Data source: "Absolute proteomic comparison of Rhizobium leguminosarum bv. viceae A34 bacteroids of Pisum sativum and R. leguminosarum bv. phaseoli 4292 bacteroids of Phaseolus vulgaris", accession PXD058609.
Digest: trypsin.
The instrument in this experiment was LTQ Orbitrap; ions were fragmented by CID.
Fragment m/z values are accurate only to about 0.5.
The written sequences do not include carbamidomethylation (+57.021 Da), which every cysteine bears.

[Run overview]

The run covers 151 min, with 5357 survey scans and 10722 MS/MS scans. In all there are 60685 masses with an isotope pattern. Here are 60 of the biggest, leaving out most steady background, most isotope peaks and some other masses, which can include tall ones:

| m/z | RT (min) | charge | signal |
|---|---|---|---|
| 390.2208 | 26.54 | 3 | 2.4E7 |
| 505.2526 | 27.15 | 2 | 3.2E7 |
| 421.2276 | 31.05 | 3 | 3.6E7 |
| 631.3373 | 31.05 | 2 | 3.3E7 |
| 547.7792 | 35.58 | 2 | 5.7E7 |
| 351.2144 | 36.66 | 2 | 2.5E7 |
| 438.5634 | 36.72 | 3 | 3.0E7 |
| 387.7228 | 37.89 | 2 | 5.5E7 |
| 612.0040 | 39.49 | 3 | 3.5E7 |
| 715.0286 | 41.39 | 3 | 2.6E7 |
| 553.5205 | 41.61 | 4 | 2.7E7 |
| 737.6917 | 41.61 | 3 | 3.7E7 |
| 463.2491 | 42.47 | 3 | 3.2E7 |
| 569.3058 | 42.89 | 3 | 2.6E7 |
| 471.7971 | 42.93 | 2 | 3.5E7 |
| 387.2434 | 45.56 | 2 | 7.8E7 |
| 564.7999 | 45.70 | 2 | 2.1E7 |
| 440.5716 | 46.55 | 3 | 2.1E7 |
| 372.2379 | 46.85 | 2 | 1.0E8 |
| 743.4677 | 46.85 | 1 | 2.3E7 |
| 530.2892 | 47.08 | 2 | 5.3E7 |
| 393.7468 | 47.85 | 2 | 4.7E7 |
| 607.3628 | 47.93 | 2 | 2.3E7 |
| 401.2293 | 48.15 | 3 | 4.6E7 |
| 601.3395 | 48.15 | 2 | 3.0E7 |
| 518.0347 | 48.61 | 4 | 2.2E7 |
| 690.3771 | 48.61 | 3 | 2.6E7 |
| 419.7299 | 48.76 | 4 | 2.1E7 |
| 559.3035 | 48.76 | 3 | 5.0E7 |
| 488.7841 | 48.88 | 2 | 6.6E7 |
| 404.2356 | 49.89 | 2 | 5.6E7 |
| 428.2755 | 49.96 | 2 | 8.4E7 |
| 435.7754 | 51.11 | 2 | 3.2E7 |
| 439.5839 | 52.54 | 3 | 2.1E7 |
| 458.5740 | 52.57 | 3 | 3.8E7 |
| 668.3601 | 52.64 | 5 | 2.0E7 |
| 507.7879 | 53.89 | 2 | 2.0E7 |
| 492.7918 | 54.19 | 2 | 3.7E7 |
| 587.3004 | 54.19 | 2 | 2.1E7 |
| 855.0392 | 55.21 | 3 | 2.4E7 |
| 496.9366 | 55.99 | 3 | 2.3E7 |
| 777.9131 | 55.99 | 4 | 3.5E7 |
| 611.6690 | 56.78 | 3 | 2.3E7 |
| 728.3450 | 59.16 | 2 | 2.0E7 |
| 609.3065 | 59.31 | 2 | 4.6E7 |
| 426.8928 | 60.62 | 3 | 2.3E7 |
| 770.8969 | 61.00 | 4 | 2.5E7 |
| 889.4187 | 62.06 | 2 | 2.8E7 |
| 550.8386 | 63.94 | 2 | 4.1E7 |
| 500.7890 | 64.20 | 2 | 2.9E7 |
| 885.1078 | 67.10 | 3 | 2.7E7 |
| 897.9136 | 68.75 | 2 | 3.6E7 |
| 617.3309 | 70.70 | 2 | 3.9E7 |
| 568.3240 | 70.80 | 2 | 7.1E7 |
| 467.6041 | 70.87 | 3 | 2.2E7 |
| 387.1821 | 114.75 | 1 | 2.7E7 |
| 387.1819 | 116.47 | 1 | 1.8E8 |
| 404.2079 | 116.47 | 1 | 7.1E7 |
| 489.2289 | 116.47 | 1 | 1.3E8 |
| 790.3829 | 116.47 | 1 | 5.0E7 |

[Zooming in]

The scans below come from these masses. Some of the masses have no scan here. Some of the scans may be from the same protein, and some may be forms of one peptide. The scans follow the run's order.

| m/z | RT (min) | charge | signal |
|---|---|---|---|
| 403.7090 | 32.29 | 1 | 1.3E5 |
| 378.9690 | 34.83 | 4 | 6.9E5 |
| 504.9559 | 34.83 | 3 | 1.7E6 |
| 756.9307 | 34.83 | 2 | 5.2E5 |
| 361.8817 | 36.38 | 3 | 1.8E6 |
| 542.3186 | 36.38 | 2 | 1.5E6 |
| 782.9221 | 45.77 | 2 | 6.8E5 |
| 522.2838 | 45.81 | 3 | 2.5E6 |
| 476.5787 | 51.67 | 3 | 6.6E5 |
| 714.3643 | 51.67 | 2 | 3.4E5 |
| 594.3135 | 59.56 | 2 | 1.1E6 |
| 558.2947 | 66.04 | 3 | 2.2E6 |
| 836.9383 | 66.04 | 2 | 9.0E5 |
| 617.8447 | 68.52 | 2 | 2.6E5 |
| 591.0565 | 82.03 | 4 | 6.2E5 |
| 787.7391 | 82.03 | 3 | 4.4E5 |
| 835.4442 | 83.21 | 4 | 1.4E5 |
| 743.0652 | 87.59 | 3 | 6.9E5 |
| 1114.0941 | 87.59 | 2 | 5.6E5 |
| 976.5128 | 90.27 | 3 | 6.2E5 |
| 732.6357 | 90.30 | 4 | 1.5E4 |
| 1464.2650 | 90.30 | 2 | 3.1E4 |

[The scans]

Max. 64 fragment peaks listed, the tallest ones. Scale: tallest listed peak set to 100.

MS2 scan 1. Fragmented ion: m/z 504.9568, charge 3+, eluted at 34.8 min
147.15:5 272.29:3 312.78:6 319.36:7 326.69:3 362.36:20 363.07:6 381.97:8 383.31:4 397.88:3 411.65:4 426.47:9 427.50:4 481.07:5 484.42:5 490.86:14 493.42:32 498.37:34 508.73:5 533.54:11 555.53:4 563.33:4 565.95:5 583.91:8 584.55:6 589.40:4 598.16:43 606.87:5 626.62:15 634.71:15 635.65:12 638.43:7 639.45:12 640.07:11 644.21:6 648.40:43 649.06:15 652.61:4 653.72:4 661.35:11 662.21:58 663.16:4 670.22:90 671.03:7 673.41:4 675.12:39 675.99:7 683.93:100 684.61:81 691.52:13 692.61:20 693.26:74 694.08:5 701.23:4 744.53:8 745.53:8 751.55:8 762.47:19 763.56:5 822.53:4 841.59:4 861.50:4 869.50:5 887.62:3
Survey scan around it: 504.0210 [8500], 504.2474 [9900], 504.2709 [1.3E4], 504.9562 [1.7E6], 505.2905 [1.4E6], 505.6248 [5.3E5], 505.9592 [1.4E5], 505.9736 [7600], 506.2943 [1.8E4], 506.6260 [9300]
Candidate peptides: {"LLRDGPVASRETAK": "99%"}
Fragment ions:
147.15 5 y1
272.29 3 ?
312.78 6 ?
319.36 7 y3
326.69 3 ?
362.36 20 ?
363.07 6 ?
381.97 8 y7++
383.31 4 b3
397.88 3 ?
411.65 4 ?
426.47 9 ?
427.50 4 ?
481.07 5 ?
484.42 5 ?
490.86 14 ?
493.42 32 ?
498.37 34 b4
508.73 5 ?
533.54 11 b10++
555.53 4 b5
563.33 4 ?
565.95 5 y11++
583.91 8 ?
584.55 6 ?
589.40 4 ?
598.16 43 b11++
606.87 5 ?
626.62 15 ?
634.71 15 ?
635.65 12 ?
638.43 7 ?
639.45 12 b12-H2O++
640.07 11 ?
644.21 6 ?
648.40 43 b12++
649.06 15 ?
652.61 4 b6
653.72 4 ?
661.35 11 ?
662.21 58 ?
663.16 4 ?
670.22 90 ?
671.03 7 ?
673.41 4 y6-H2O
675.12 39 b13-H2O++
675.99 7 ?
683.93 100 b13++
684.61 81 ?
691.52 13 y6
692.61 20 ?
693.26 74 ?
694.08 5 ?
701.23 4 ?
744.53 8 ?
745.53 8 y7-NH3
751.55 8 b7
762.47 19 y7
763.56 5 y7 isotope
822.53 4 b8
841.59 4 ?
861.50 4 y8
869.50 5 ?
887.62 3 ?

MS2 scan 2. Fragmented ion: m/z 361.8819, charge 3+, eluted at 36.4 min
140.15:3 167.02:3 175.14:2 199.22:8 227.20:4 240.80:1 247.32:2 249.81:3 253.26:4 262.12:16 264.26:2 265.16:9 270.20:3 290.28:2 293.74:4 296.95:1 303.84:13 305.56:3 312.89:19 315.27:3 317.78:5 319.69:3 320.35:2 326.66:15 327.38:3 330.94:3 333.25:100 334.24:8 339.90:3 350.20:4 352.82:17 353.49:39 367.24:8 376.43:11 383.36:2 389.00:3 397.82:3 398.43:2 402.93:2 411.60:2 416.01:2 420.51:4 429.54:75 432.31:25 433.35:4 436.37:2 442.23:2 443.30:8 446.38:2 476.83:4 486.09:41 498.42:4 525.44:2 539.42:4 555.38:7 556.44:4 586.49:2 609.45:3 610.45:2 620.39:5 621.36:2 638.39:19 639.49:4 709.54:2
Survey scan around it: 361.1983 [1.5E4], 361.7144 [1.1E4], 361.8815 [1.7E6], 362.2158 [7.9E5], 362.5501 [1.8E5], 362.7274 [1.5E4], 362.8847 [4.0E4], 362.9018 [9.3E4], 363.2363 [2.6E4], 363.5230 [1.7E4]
Against scan 1, the neutral mass is about 429.22 Da lighter. Shared peaks include that scan's b3, b4 and b5. Moved by the same mass: that scan's y6 to 262.12 (y2 here), y7 to 333.25 (y3 here), y8 to 432.31 (y4 here).
Candidate peptides: {"LLRDGPVASR": "99%"}
Fragment ions:
140.15 3 ?
167.02 3 ?
175.14 2 y1
199.22 8 a2
227.20 4 b2
240.80 1 ?
247.32 2 ?
249.81 3 ?
253.26 4 ?
262.12 16 y2
264.26 2 ?
265.16 9 y5++
270.20 3 ?
290.28 2 ?
293.74 4 y6++
296.95 1 ?
303.84 13 ?
305.56 3 ?
312.89 19 ?
315.27 3 y3-H2O
317.78 5 ?
319.69 3 ?
320.35 2 ?
326.66 15 b6++
327.38 3 ?
330.94 3 ?
333.25 100 y3
334.24 8 ?
339.90 3 ?
350.20 4 ?
352.82 17 ?
353.49 39 ?
367.24 8 ?
376.43 11 b7++
383.36 2 b3
389.00 3 ?
397.82 3 ?
398.43 2 ?
402.93 2 ?
411.60 2 ?
416.01 2 ?
420.51 4 ?
429.54 75 y8++
432.31 25 y4
433.35 4 y4 isotope
436.37 2 ?
442.23 2 ?
443.30 8 ?
446.38 2 ?
476.83 4 ?
486.09 41 y9++
498.42 4 b4
525.44 2 ?
539.42 4 ?
555.38 7 b5
556.44 4 ?
586.49 2 ?
609.45 3 ?
610.45 2 ?
620.39 5 ?
621.36 2 ?
638.39 19 ?
639.49 4 ?
709.54 2 ?

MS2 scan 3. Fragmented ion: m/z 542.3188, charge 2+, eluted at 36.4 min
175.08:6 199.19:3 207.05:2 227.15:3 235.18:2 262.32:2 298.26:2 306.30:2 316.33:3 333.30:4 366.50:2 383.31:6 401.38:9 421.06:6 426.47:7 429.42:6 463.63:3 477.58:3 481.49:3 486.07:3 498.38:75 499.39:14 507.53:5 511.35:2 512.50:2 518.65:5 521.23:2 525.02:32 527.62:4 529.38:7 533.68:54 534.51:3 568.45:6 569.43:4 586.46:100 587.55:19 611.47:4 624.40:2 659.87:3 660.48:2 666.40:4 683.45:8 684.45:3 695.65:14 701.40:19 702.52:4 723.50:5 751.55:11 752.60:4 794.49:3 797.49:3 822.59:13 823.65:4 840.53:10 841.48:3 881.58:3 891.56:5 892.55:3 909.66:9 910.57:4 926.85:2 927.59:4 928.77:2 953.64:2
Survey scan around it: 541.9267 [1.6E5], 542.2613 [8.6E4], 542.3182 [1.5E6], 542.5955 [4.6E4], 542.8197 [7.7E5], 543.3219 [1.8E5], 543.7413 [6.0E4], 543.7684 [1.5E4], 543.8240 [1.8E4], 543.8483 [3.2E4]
Same neutral mass as scan 2, in a different charge state and at about the same time. Shared peaks include scan 2's b2, b3, b4, y2 and y3.
Candidate peptides: {"LLRDGPVASR": "99%"}
Fragment ions:
175.08 6 ?
199.19 3 a2
207.05 2 ?
227.15 3 b2
235.18 2 ?
262.32 2 y2
298.26 2 ?
306.30 2 ?
316.33 3 y3-NH3
333.30 4 y3
366.50 2 ?
383.31 6 b3
401.38 9 ?
421.06 6 ?
426.47 7 ?
429.42 6 ?
463.63 3 ?
477.58 3 ?
481.49 3 b4-NH3
486.07 3 ?
498.38 75 b4
499.39 14 b4 isotope
507.53 5 ?
511.35 2 y5-H2O
512.50 2 ?
518.65 5 ?
521.23 2 ?
525.02 32 ?
527.62 4 ?
529.38 7 y5
533.68 54 parent-H2O++
534.51 3 ?
568.45 6 y6-H2O
569.43 4 ?
586.46 100 y6
587.55 19 y6 isotope
611.47 4 ?
624.40 2 a6
659.87 3 ?
660.48 2 ?
666.40 4 ?
683.45 8 y7-H2O
684.45 3 ?
695.65 14 ?
701.40 19 y7
702.52 4 y7 isotope
723.50 5 a7
751.55 11 b7
752.60 4 b7 isotope
794.49 3 ?
797.49 3 ?
822.59 13 b8
823.65 4 b8 isotope
840.53 10 y8-NH3
841.48 3 y8-NH3 isotope
881.58 3 a9
891.56 5 b9-H2O
892.55 3 ?
909.66 9 b9
910.57 4 b9 isotope
926.85 2 ?
927.59 4 ?
928.77 2 ?
953.64 2 y9-NH3

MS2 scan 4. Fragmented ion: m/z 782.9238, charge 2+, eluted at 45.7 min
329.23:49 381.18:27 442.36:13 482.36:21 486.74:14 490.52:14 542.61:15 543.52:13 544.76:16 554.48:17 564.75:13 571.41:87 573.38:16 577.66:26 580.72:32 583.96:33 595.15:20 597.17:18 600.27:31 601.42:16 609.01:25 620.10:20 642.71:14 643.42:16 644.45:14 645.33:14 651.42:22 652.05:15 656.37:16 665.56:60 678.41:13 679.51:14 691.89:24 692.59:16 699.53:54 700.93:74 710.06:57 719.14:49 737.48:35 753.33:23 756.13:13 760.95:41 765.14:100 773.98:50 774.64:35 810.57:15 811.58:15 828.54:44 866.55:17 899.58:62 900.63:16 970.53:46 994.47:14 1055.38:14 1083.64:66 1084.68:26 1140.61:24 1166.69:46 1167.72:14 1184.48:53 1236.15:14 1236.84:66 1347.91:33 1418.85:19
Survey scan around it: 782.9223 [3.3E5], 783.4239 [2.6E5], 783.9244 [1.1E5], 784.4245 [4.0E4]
Candidate peptides: {"RGDLEKEAALTYAK": "99%"}
Fragment ions:
329.23 49 b3
381.18 27 y3
442.36 13 b4
482.36 21 y4
486.74 14 ?
490.52 14 ?
542.61 15 b10++
543.52 13 ?
544.76 16 ?
554.48 17 ?
564.75 13 ?
571.41 87 b5
573.38 16 ?
577.66 26 ?
580.72 32 ?
583.96 33 ?
595.15 20 ?
597.17 18 ?
600.27 31 ?
601.42 16 ?
609.01 25 ?
620.10 20 ?
642.71 14 ?
643.42 16 ?
644.45 14 ?
645.33 14 ?
651.42 22 ?
652.05 15 ?
656.37 16 ?
665.56 60 ?
678.41 13 ?
679.51 14 ?
691.89 24 ?
692.59 16 ?
699.53 54 b6
700.93 74 ?
710.06 57 b13++
719.14 49 ?
737.48 35 y7
753.33 23 ?
756.13 13 ?
760.95 41 ?
765.14 100 ?
773.98 50 parent-H2O++
774.64 35 ?
810.57 15 b7-H2O
811.58 15 b7-NH3
828.54 44 b7
866.55 17 y8
899.58 62 b8
900.63 16 b8 isotope
970.53 46 b9
994.47 14 ?
1055.38 14 ?
1083.64 66 b10
1084.68 26 b10 isotope
1140.61 24 ?
1166.69 46 b11-H2O
1167.72 14 ?
1184.48 53 ?
1236.15 14 ?
1236.84 66 y11
1347.91 33 b12
1418.85 19 b13

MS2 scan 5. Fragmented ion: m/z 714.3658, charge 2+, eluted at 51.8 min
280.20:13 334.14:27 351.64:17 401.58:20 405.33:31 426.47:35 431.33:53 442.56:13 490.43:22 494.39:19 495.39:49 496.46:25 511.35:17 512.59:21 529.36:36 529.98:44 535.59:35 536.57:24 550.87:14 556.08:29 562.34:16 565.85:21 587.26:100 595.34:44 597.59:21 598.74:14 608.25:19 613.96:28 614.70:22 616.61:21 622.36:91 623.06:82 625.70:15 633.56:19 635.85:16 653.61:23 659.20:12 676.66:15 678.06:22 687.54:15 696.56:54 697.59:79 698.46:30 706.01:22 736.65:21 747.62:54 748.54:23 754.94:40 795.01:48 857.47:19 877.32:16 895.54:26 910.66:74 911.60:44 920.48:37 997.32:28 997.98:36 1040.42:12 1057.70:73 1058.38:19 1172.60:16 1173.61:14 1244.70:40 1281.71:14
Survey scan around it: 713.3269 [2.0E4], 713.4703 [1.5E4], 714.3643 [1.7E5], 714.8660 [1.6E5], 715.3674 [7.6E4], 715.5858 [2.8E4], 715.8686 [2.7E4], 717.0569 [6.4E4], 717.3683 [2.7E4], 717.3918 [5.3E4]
Candidate peptides: {"AIADFYNSDVGKK": "99%"}
Fragment ions:
280.20 13 ?
334.14 27 ?
351.64 17 ?
401.58 20 ?
405.33 31 ?
426.47 35 ?
431.33 53 y4
442.56 13 ?
490.43 22 a5
494.39 19 ?
495.39 49 ?
496.46 25 ?
511.35 17 ?
512.59 21 ?
529.36 36 y9++
529.98 44 ?
535.59 35 ?
536.57 24 ?
550.87 14 ?
556.08 29 ?
562.34 16 ?
565.85 21 ?
587.26 100 y10++
595.34 44 ?
597.59 21 ?
598.74 14 ?
608.25 19 ?
613.96 28 ?
614.70 22 ?
616.61 21 ?
622.36 91 y11++
623.06 82 ?
625.70 15 ?
633.56 19 y6
635.85 16 ?
653.61 23 ?
659.20 12 ?
676.66 15 ?
678.06 22 ?
687.54 15 ?
696.56 54 ?
697.59 79 ?
698.46 30 ?
706.01 22 ?
736.65 21 ?
747.62 54 y7
748.54 23 y7 isotope
754.94 40 ?
795.01 48 ?
857.47 19 ?
877.32 16 ?
895.54 26 ?
910.66 74 y8
911.60 44 y8 isotope
920.48 37 ?
997.32 28 b9
997.98 36 ?
1040.42 12 ?
1057.70 73 y9
1058.38 19 ?
1172.60 16 y10
1173.61 14 y10 isotope
1244.70 40 ?
1281.71 14 b12

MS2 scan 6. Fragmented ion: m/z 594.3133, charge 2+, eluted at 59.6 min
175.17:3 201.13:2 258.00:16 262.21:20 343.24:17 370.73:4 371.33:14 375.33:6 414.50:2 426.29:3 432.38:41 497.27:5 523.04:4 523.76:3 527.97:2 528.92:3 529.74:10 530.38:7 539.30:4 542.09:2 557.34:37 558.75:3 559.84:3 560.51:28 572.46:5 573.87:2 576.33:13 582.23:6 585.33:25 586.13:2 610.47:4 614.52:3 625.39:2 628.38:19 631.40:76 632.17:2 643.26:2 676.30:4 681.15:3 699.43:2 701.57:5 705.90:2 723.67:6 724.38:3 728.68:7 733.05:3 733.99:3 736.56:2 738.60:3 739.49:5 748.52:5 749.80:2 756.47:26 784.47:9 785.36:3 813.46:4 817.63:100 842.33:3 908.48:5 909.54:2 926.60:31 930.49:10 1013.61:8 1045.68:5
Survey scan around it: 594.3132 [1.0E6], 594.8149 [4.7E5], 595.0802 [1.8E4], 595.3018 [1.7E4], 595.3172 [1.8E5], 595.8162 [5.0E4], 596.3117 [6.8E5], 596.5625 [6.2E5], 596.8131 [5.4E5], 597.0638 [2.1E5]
Candidate peptides: {"AADIWAQGISR": "99%"}
Fragment ions:
175.17 3 y1
201.13 2 ?
258.00 16 ?
262.21 20 y2
343.24 17 a4
370.73 4 ?
371.33 14 b4
375.33 6 y3
414.50 2 ?
426.29 3 ?
432.38 41 y4
497.27 5 ?
523.04 4 ?
523.76 3 ?
527.97 2 ?
528.92 3 ?
529.74 10 ?
530.38 7 ?
539.30 4 b5-H2O
542.09 2 ?
557.34 37 b5
558.75 3 ?
559.84 3 ?
560.51 28 y5
572.46 5 ?
573.87 2 ?
576.33 13 ?
582.23 6 ?
585.33 25 parent-H2O++
586.13 2 ?
610.47 4 b6-H2O
614.52 3 ?
625.39 2 ?
628.38 19 b6
631.40 76 y6
632.17 2 ?
643.26 2 ?
676.30 4 ?
681.15 3 ?
699.43 2 ?
701.57 5 ?
705.90 2 ?
723.67 6 ?
724.38 3 ?
728.68 7 ?
733.05 3 ?
733.99 3 ?
736.56 2 ?
738.60 3 ?
739.49 5 b7-NH3
748.52 5 ?
749.80 2 ?
756.47 26 b7
784.47 9 ?
785.36 3 ?
813.46 4 b8
817.63 100 y7
842.33 3 ?
908.48 5 b9-H2O
909.54 2 ?
926.60 31 b9
930.49 10 y8
1013.61 8 b10
1045.68 5 y9

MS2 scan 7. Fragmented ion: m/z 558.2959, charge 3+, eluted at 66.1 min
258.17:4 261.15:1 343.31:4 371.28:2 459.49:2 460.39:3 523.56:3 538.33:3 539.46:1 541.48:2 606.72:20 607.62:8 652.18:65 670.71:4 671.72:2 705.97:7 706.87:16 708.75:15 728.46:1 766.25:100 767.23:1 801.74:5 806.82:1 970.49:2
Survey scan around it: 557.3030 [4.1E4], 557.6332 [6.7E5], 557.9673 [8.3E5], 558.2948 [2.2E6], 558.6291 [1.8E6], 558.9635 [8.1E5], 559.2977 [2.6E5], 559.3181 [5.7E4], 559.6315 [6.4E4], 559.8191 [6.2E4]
Candidate peptides: {"AADIWAQGISRDLEK": "90%"}
Fragment ions:
258.17 4 ?
261.15 1 ?
343.31 4 ?
371.28 2 ?
459.49 2 y8++
460.39 3 ?
523.56 3 y9++
538.33 3 ?
539.46 1 ?
541.48 2 ?
606.72 20 ?
607.62 8 ?
652.18 65 y11++
670.71 4 ?
671.72 2 ?
705.97 7 ?
706.87 16 ?
708.75 15 y12++
728.46 1 ?
766.25 100 y13++
767.23 1 ?
801.74 5 y14++
806.82 1 ?
970.49 2 ?

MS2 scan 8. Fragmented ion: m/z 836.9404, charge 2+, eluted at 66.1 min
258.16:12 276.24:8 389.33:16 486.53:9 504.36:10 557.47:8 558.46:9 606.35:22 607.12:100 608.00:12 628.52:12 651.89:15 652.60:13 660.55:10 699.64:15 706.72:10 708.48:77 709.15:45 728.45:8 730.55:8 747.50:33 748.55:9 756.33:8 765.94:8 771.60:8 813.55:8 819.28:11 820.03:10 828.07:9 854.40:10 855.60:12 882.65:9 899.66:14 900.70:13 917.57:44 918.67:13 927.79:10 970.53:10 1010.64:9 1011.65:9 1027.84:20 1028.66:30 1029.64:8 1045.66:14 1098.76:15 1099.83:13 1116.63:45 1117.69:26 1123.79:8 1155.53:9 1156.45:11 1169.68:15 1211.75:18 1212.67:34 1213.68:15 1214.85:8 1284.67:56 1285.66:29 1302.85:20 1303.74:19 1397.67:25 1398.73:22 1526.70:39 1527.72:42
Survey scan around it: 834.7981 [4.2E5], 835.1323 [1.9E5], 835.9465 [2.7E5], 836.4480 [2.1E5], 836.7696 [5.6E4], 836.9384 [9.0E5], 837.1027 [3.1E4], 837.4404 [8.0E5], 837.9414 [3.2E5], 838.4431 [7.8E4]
Same neutral mass as scan 7, at another charge and at about the same time. Recurring here: that scan's y11++, y12++ and y13++.
Candidate peptides: {"AADIWAQGISRDLEK": "99%"}
Fragment ions:
258.16 12 b3
276.24 8 y2
389.33 16 y3
486.53 9 ?
504.36 10 y4
557.47 8 b5
558.46 9 ?
606.35 22 ?
607.12 100 ?
608.00 12 ?
628.52 12 ?
651.89 15 y11++
652.60 13 ?
660.55 10 y5
699.64 15 b13++ or y12-H2O++
706.72 10 ?
708.48 77 y12++
709.15 45 ?
728.45 8 a7
730.55 8 y6-NH3
747.50 33 y6
748.55 9 y6 isotope
756.33 8 b7
765.94 8 y13++
771.60 8 ?
813.55 8 b8
819.28 11 ?
820.03 10 ?
828.07 9 parent-H2O++
854.40 10 ?
855.60 12 ?
882.65 9 ?
899.66 14 ?
900.70 13 ?
917.57 44 y8
918.67 13 y8 isotope
927.79 10 ?
970.53 10 ?
1010.64 9 ?
1011.65 9 ?
1027.84 20 ?
1028.66 30 ?
1029.64 8 ?
1045.66 14 y9
1098.76 15 ?
1099.83 13 ?
1116.63 45 y10
1117.69 26 y10 isotope
1123.79 8 ?
1155.53 9 ?
1156.45 11 ?
1169.68 15 b11
1211.75 18 ?
1212.67 34 ?
1213.68 15 ?
1214.85 8 ?
1284.67 56 b12
1285.66 29 b12 isotope
1302.85 20 y11
1303.74 19 y11 isotope
1397.67 25 ?
1398.73 22 ?
1526.70 39 b14
1527.72 42 b14 isotope

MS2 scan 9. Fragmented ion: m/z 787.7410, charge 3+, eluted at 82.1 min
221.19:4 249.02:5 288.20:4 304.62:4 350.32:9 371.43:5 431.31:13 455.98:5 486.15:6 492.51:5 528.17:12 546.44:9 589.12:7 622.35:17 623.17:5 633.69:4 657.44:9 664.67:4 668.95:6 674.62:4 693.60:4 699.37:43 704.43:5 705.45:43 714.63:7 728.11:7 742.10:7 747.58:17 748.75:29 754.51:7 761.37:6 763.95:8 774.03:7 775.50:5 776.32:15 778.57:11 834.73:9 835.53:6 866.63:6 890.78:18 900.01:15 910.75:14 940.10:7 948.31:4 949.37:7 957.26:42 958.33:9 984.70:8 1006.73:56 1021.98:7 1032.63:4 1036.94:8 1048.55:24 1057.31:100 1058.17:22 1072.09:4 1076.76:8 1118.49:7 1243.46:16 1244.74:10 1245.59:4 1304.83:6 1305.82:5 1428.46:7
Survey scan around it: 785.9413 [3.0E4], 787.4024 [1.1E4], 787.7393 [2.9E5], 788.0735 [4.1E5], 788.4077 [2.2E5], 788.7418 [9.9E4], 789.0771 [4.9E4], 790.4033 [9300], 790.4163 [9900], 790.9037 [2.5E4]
Against scan 5, the neutral mass is about 933.48 Da heavier. The peaks in common include scan 5's y4, y7, y8 and y11++.
Candidate peptides: {"TFTVDELKAIADFYNSDVGKK": "99%"}
Fragment ions:
221.19 4 a2
249.02 5 ?
288.20 4 ?
304.62 4 ?
350.32 9 b3
371.43 5 ?
431.31 13 y4
455.98 5 y8++
486.15 6 ?
492.51 5 ?
528.17 12 ?
546.44 9 y5
589.12 7 ?
622.35 17 y11++
623.17 5 ?
633.69 4 ?
657.44 9 ?
664.67 4 ?
668.95 6 ?
674.62 4 ?
693.60 4 b6
699.37 43 y19-H2O+++
704.43 5 ?
705.45 43 y19+++
714.63 7 y13++
728.11 7 ?
742.10 7 ?
747.58 17 y7
748.75 29 ?
754.51 7 ?
761.37 6 ?
763.95 8 ?
774.03 7 ?
775.50 5 ?
776.32 15 ?
778.57 11 y14++ or a7
834.73 9 ?
835.53 6 ?
866.63 6 ?
890.78 18 y16-H2O++
900.01 15 ?
910.75 14 y8
940.10 7 ?
948.31 4 ?
949.37 7 ?
957.26 42 y17++
958.33 9 ?
984.70 8 ?
1006.73 56 y18++
1021.98 7 ?
1032.63 4 ?
1036.94 8 ?
1048.55 24 ?
1057.31 100 y19++
1058.17 22 ?
1072.09 4 ?
1076.76 8 ?
1118.49 7 ?
1243.46 16 y11
1244.74 10 ?
1245.59 4 ?
1304.83 6 b12
1305.82 5 b12 isotope
1428.46 7 ?

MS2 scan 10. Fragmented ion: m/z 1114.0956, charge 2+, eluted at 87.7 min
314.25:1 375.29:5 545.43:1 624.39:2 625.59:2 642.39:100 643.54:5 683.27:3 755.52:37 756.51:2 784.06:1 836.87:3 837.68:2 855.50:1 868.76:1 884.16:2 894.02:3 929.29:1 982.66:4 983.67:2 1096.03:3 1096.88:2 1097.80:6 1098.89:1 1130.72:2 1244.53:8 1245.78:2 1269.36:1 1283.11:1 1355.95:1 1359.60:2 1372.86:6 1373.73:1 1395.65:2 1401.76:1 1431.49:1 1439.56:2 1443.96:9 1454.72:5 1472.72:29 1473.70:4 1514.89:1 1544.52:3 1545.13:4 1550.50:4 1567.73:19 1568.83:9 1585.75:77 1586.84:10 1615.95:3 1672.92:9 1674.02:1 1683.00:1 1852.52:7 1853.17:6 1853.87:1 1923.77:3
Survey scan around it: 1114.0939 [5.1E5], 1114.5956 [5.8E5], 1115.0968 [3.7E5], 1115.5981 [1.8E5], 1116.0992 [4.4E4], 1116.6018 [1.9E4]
Candidate peptides: {"AAIDAIGATAQFDNILPGLAER": "99%"}
Fragment ions:
314.25 1 ?
375.29 5 y3
545.43 1 y5
624.39 2 y6-H2O
625.59 2 y6-NH3
642.39 100 y6
643.54 5 y6 isotope
683.27 3 b8
755.52 37 y7
756.51 2 ?
784.06 1 ?
836.87 3 y16++
837.68 2 ?
855.50 1 ?
868.76 1 ?
884.16 2 ?
894.02 3 ?
929.29 1 ?
982.66 4 y9
983.67 2 ?
1096.03 3 ?
1096.88 2 ?
1097.80 6 y10
1098.89 1 y10 isotope
1130.72 2 b12
1244.53 8 y11
1245.78 2 ?
1269.36 1 ?
1283.11 1 ?
1355.95 1 ?
1359.60 2 ?
1372.86 6 y12
1373.73 1 y12 isotope
1395.65 2 ?
1401.76 1 ?
1431.49 1 ?
1439.56 2 ?
1443.96 9 y13
1454.72 5 b15-H2O
1472.72 29 b15
1473.70 4 b15 isotope
1514.89 1 ?
1544.52 3 ?
1545.13 4 ?
1550.50 4 ?
1567.73 19 b16-H2O
1568.83 9 ?
1585.75 77 b16
1586.84 10 b16 isotope
1615.95 3 y15
1672.92 9 y16
1674.02 1 y16 isotope
1683.00 1 b17
1852.52 7 ?
1853.17 6 b19
1853.87 1 ?
1923.77 3 ?

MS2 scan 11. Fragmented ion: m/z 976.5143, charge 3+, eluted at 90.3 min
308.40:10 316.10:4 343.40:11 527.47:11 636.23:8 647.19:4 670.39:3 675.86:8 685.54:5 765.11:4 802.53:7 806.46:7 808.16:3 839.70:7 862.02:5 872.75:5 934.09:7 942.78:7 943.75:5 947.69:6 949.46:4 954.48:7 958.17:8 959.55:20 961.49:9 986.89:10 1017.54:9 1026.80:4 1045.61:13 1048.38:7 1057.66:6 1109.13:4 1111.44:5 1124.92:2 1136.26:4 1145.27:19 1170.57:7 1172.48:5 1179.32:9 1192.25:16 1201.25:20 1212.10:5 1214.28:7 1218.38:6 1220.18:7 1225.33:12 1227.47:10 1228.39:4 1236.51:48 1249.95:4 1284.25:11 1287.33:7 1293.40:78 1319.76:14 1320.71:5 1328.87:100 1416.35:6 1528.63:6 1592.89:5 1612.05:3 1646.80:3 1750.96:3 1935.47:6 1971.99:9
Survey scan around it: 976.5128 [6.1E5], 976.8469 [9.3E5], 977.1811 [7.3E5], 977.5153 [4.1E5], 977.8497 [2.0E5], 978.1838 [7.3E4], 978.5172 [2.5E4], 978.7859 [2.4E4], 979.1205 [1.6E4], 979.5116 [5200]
Candidate peptides: {"AGLIQDSPNYQDIISSTVDAQALALAPR": "90%"}
Fragment ions:
308.40 10 ?
316.10 4 ?
343.40 11 y3
527.47 11 y5
636.23 8 ?
647.19 4 ?
670.39 3 ?
675.86 8 ?
685.54 5 b7
765.11 4 b14++
802.53 7 ?
806.46 7 ?
808.16 3 ?
839.70 7 y8
862.02 5 ?
872.75 5 ?
934.09 7 ?
942.78 7 ?
943.75 5 ?
947.69 6 ?
949.46 4 ?
954.48 7 ?
958.17 8 ?
959.55 20 ?
961.49 9 ?
986.89 10 ?
1017.54 9 ?
1026.80 4 ?
1045.61 13 ?
1048.38 7 ?
1057.66 6 ?
1109.13 4 b21++
1111.44 5 ?
1124.92 2 y11
1136.26 4 ?
1145.27 19 ?
1170.57 7 ?
1172.48 5 ?
1179.32 9 ?
1192.25 16 b23-H2O++
1201.25 20 b23++
1212.10 5 ?
1214.28 7 y23-H2O++
1218.38 6 ?
1220.18 7 ?
1225.33 12 ?
1227.47 10 ?
1228.39 4 ?
1236.51 48 b24++
1249.95 4 ?
1284.25 11 b25-H2O++
1287.33 7 y24++
1293.40 78 b25++
1319.76 14 b26-H2O++
1320.71 5 ?
1328.87 100 b26++
1416.35 6 ?
1528.63 6 ?
1592.89 5 ?
1612.05 3 ?
1646.80 3 ?
1750.96 3 ?
1935.47 6 ?
1971.99 9 ?

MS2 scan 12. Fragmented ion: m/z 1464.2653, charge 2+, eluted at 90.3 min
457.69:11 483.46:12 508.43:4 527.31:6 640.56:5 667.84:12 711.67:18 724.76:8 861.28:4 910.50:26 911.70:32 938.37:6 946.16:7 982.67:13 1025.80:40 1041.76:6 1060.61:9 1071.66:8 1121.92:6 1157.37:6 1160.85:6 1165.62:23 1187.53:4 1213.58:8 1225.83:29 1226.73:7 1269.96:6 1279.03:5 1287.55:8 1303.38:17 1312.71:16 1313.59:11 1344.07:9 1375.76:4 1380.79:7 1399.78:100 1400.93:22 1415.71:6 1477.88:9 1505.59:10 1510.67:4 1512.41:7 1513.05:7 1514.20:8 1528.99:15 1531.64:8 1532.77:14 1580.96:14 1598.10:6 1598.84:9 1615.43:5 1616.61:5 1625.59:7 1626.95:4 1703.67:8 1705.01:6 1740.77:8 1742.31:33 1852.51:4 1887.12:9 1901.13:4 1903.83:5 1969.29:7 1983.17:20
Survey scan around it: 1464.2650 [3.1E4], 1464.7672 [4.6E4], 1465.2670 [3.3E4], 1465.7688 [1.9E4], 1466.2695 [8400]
Candidate peptides: {"AGLIQDSPNYQDIISSTVDAQALALAPR": "99%"}
Fragment ions:
457.69 11 ?
483.46 12 b5
508.43 4 ?
527.31 6 y5
640.56 5 y6
667.84 12 ?
711.67 18 y7
724.76 8 ?
861.28 4 ?
910.50 26 y9
911.70 32 ?
938.37 6 ?
946.16 7 ?
982.67 13 ?
1025.80 40 y10
1041.76 6 b10-H2O
1060.61 9 ?
1071.66 8 ?
1121.92 6 ?
1157.37 6 ?
1160.85 6 ?
1165.62 23 y22++
1187.53 4 b11
1213.58 8 ?
1225.83 29 y12
1226.73 7 y12 isotope
1269.96 6 ?
1279.03 5 ?
1287.55 8 y24++
1303.38 17 ?
1312.71 16 y13
1313.59 11 y13 isotope
1344.07 9 y25++
1375.76 4 ?
1380.79 7 ?
1399.78 100 y14
1400.93 22 y14 isotope
1415.71 6 b13
1477.88 9 ?
1505.59 10 ?
1510.67 4 ?
1512.41 7 ?
1513.05 7 y15
1514.20 8 y15 isotope
1528.99 15 b14
1531.64 8 ?
1532.77 14 ?
1580.96 14 ?
1598.10 6 b15-H2O
1598.84 9 b15-NH3
1615.43 5 ?
1616.61 5 ?
1625.59 7 ?
1626.95 4 ?
1703.67 8 ?
1705.01 6 ?
1740.77 8 ?
1742.31 33 ?
1852.51 4 ?
1887.12 9 ?
1901.13 4 ?
1903.83 5 ?
1969.29 7 ?
1983.17 20 ?

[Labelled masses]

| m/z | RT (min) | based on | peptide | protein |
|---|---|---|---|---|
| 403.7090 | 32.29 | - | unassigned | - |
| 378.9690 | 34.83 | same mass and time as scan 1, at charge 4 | LLRDGPVASRETAK | DUF2059 domain-containing protein (A0A444I1P5) |
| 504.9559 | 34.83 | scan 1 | LLRDGPVASRETAK | DUF2059 domain-containing protein (A0A444I1P5) |
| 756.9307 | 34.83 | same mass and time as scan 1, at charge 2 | LLRDGPVASRETAK | DUF2059 domain-containing protein (A0A444I1P5) |
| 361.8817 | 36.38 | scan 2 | LLRDGPVASR | DUF2059 domain-containing protein (A0A444I1P5) |
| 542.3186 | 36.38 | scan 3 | LLRDGPVASR | DUF2059 domain-containing protein (A0A444I1P5) |
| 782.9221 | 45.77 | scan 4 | RGDLEKEAALTYAK | DUF2059 domain-containing protein (A0A444I1P5) |
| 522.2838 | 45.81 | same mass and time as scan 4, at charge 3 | RGDLEKEAALTYAK | DUF2059 domain-containing protein (A0A444I1P5) |
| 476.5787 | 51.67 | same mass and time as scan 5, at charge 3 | AIADFYNSDVGKK | DUF2059 domain-containing protein (A0A444I1P5) |
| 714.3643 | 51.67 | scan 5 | AIADFYNSDVGKK | DUF2059 domain-containing protein (A0A444I1P5) |
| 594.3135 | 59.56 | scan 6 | AADIWAQGISR | DUF2059 domain-containing protein (A0A444I1P5) |
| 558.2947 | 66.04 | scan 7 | AADIWAQGISRDLEK | DUF2059 domain-containing protein (A0A444I1P5) |
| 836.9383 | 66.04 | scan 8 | AADIWAQGISRDLEK | DUF2059 domain-containing protein (A0A444I1P5) |
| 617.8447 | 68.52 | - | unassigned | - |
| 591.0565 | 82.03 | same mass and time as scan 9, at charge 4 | TFTVDELKAIADFYNSDVGKK | DUF2059 domain-containing protein (A0A444I1P5) |
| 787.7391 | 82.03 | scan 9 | TFTVDELKAIADFYNSDVGKK | DUF2059 domain-containing protein (A0A444I1P5) |
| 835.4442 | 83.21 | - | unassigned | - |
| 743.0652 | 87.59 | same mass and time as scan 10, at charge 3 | AAIDAIGATAQFDNILPGLAER | DUF2059 domain-containing protein (A0A444I1P5) |
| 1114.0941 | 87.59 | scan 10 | AAIDAIGATAQFDNILPGLAER | DUF2059 domain-containing protein (A0A444I1P5) |
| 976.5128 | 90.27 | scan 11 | AGLIQDSPNYQDIISSTVDAQALALAPR | DUF2059 domain-containing protein (A0A444I1P5) |
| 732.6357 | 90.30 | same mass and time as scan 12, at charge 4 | AGLIQDSPNYQDIISSTVDAQALALAPR | DUF2059 domain-containing protein (A0A444I1P5) |
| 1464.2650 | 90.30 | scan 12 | AGLIQDSPNYQDIISSTVDAQALALAPR | DUF2059 domain-containing protein (A0A444I1P5) |

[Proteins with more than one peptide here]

- Scans 1, 2, 3, 4, 5, 6, 7, 8, 9, 10, 11 and 12: 9 peptides of DUF2059 domain-containing protein (EHI47_13855, A0A444I1P5). These scans cover residues 41-62 and 65-156 of its 187 residues.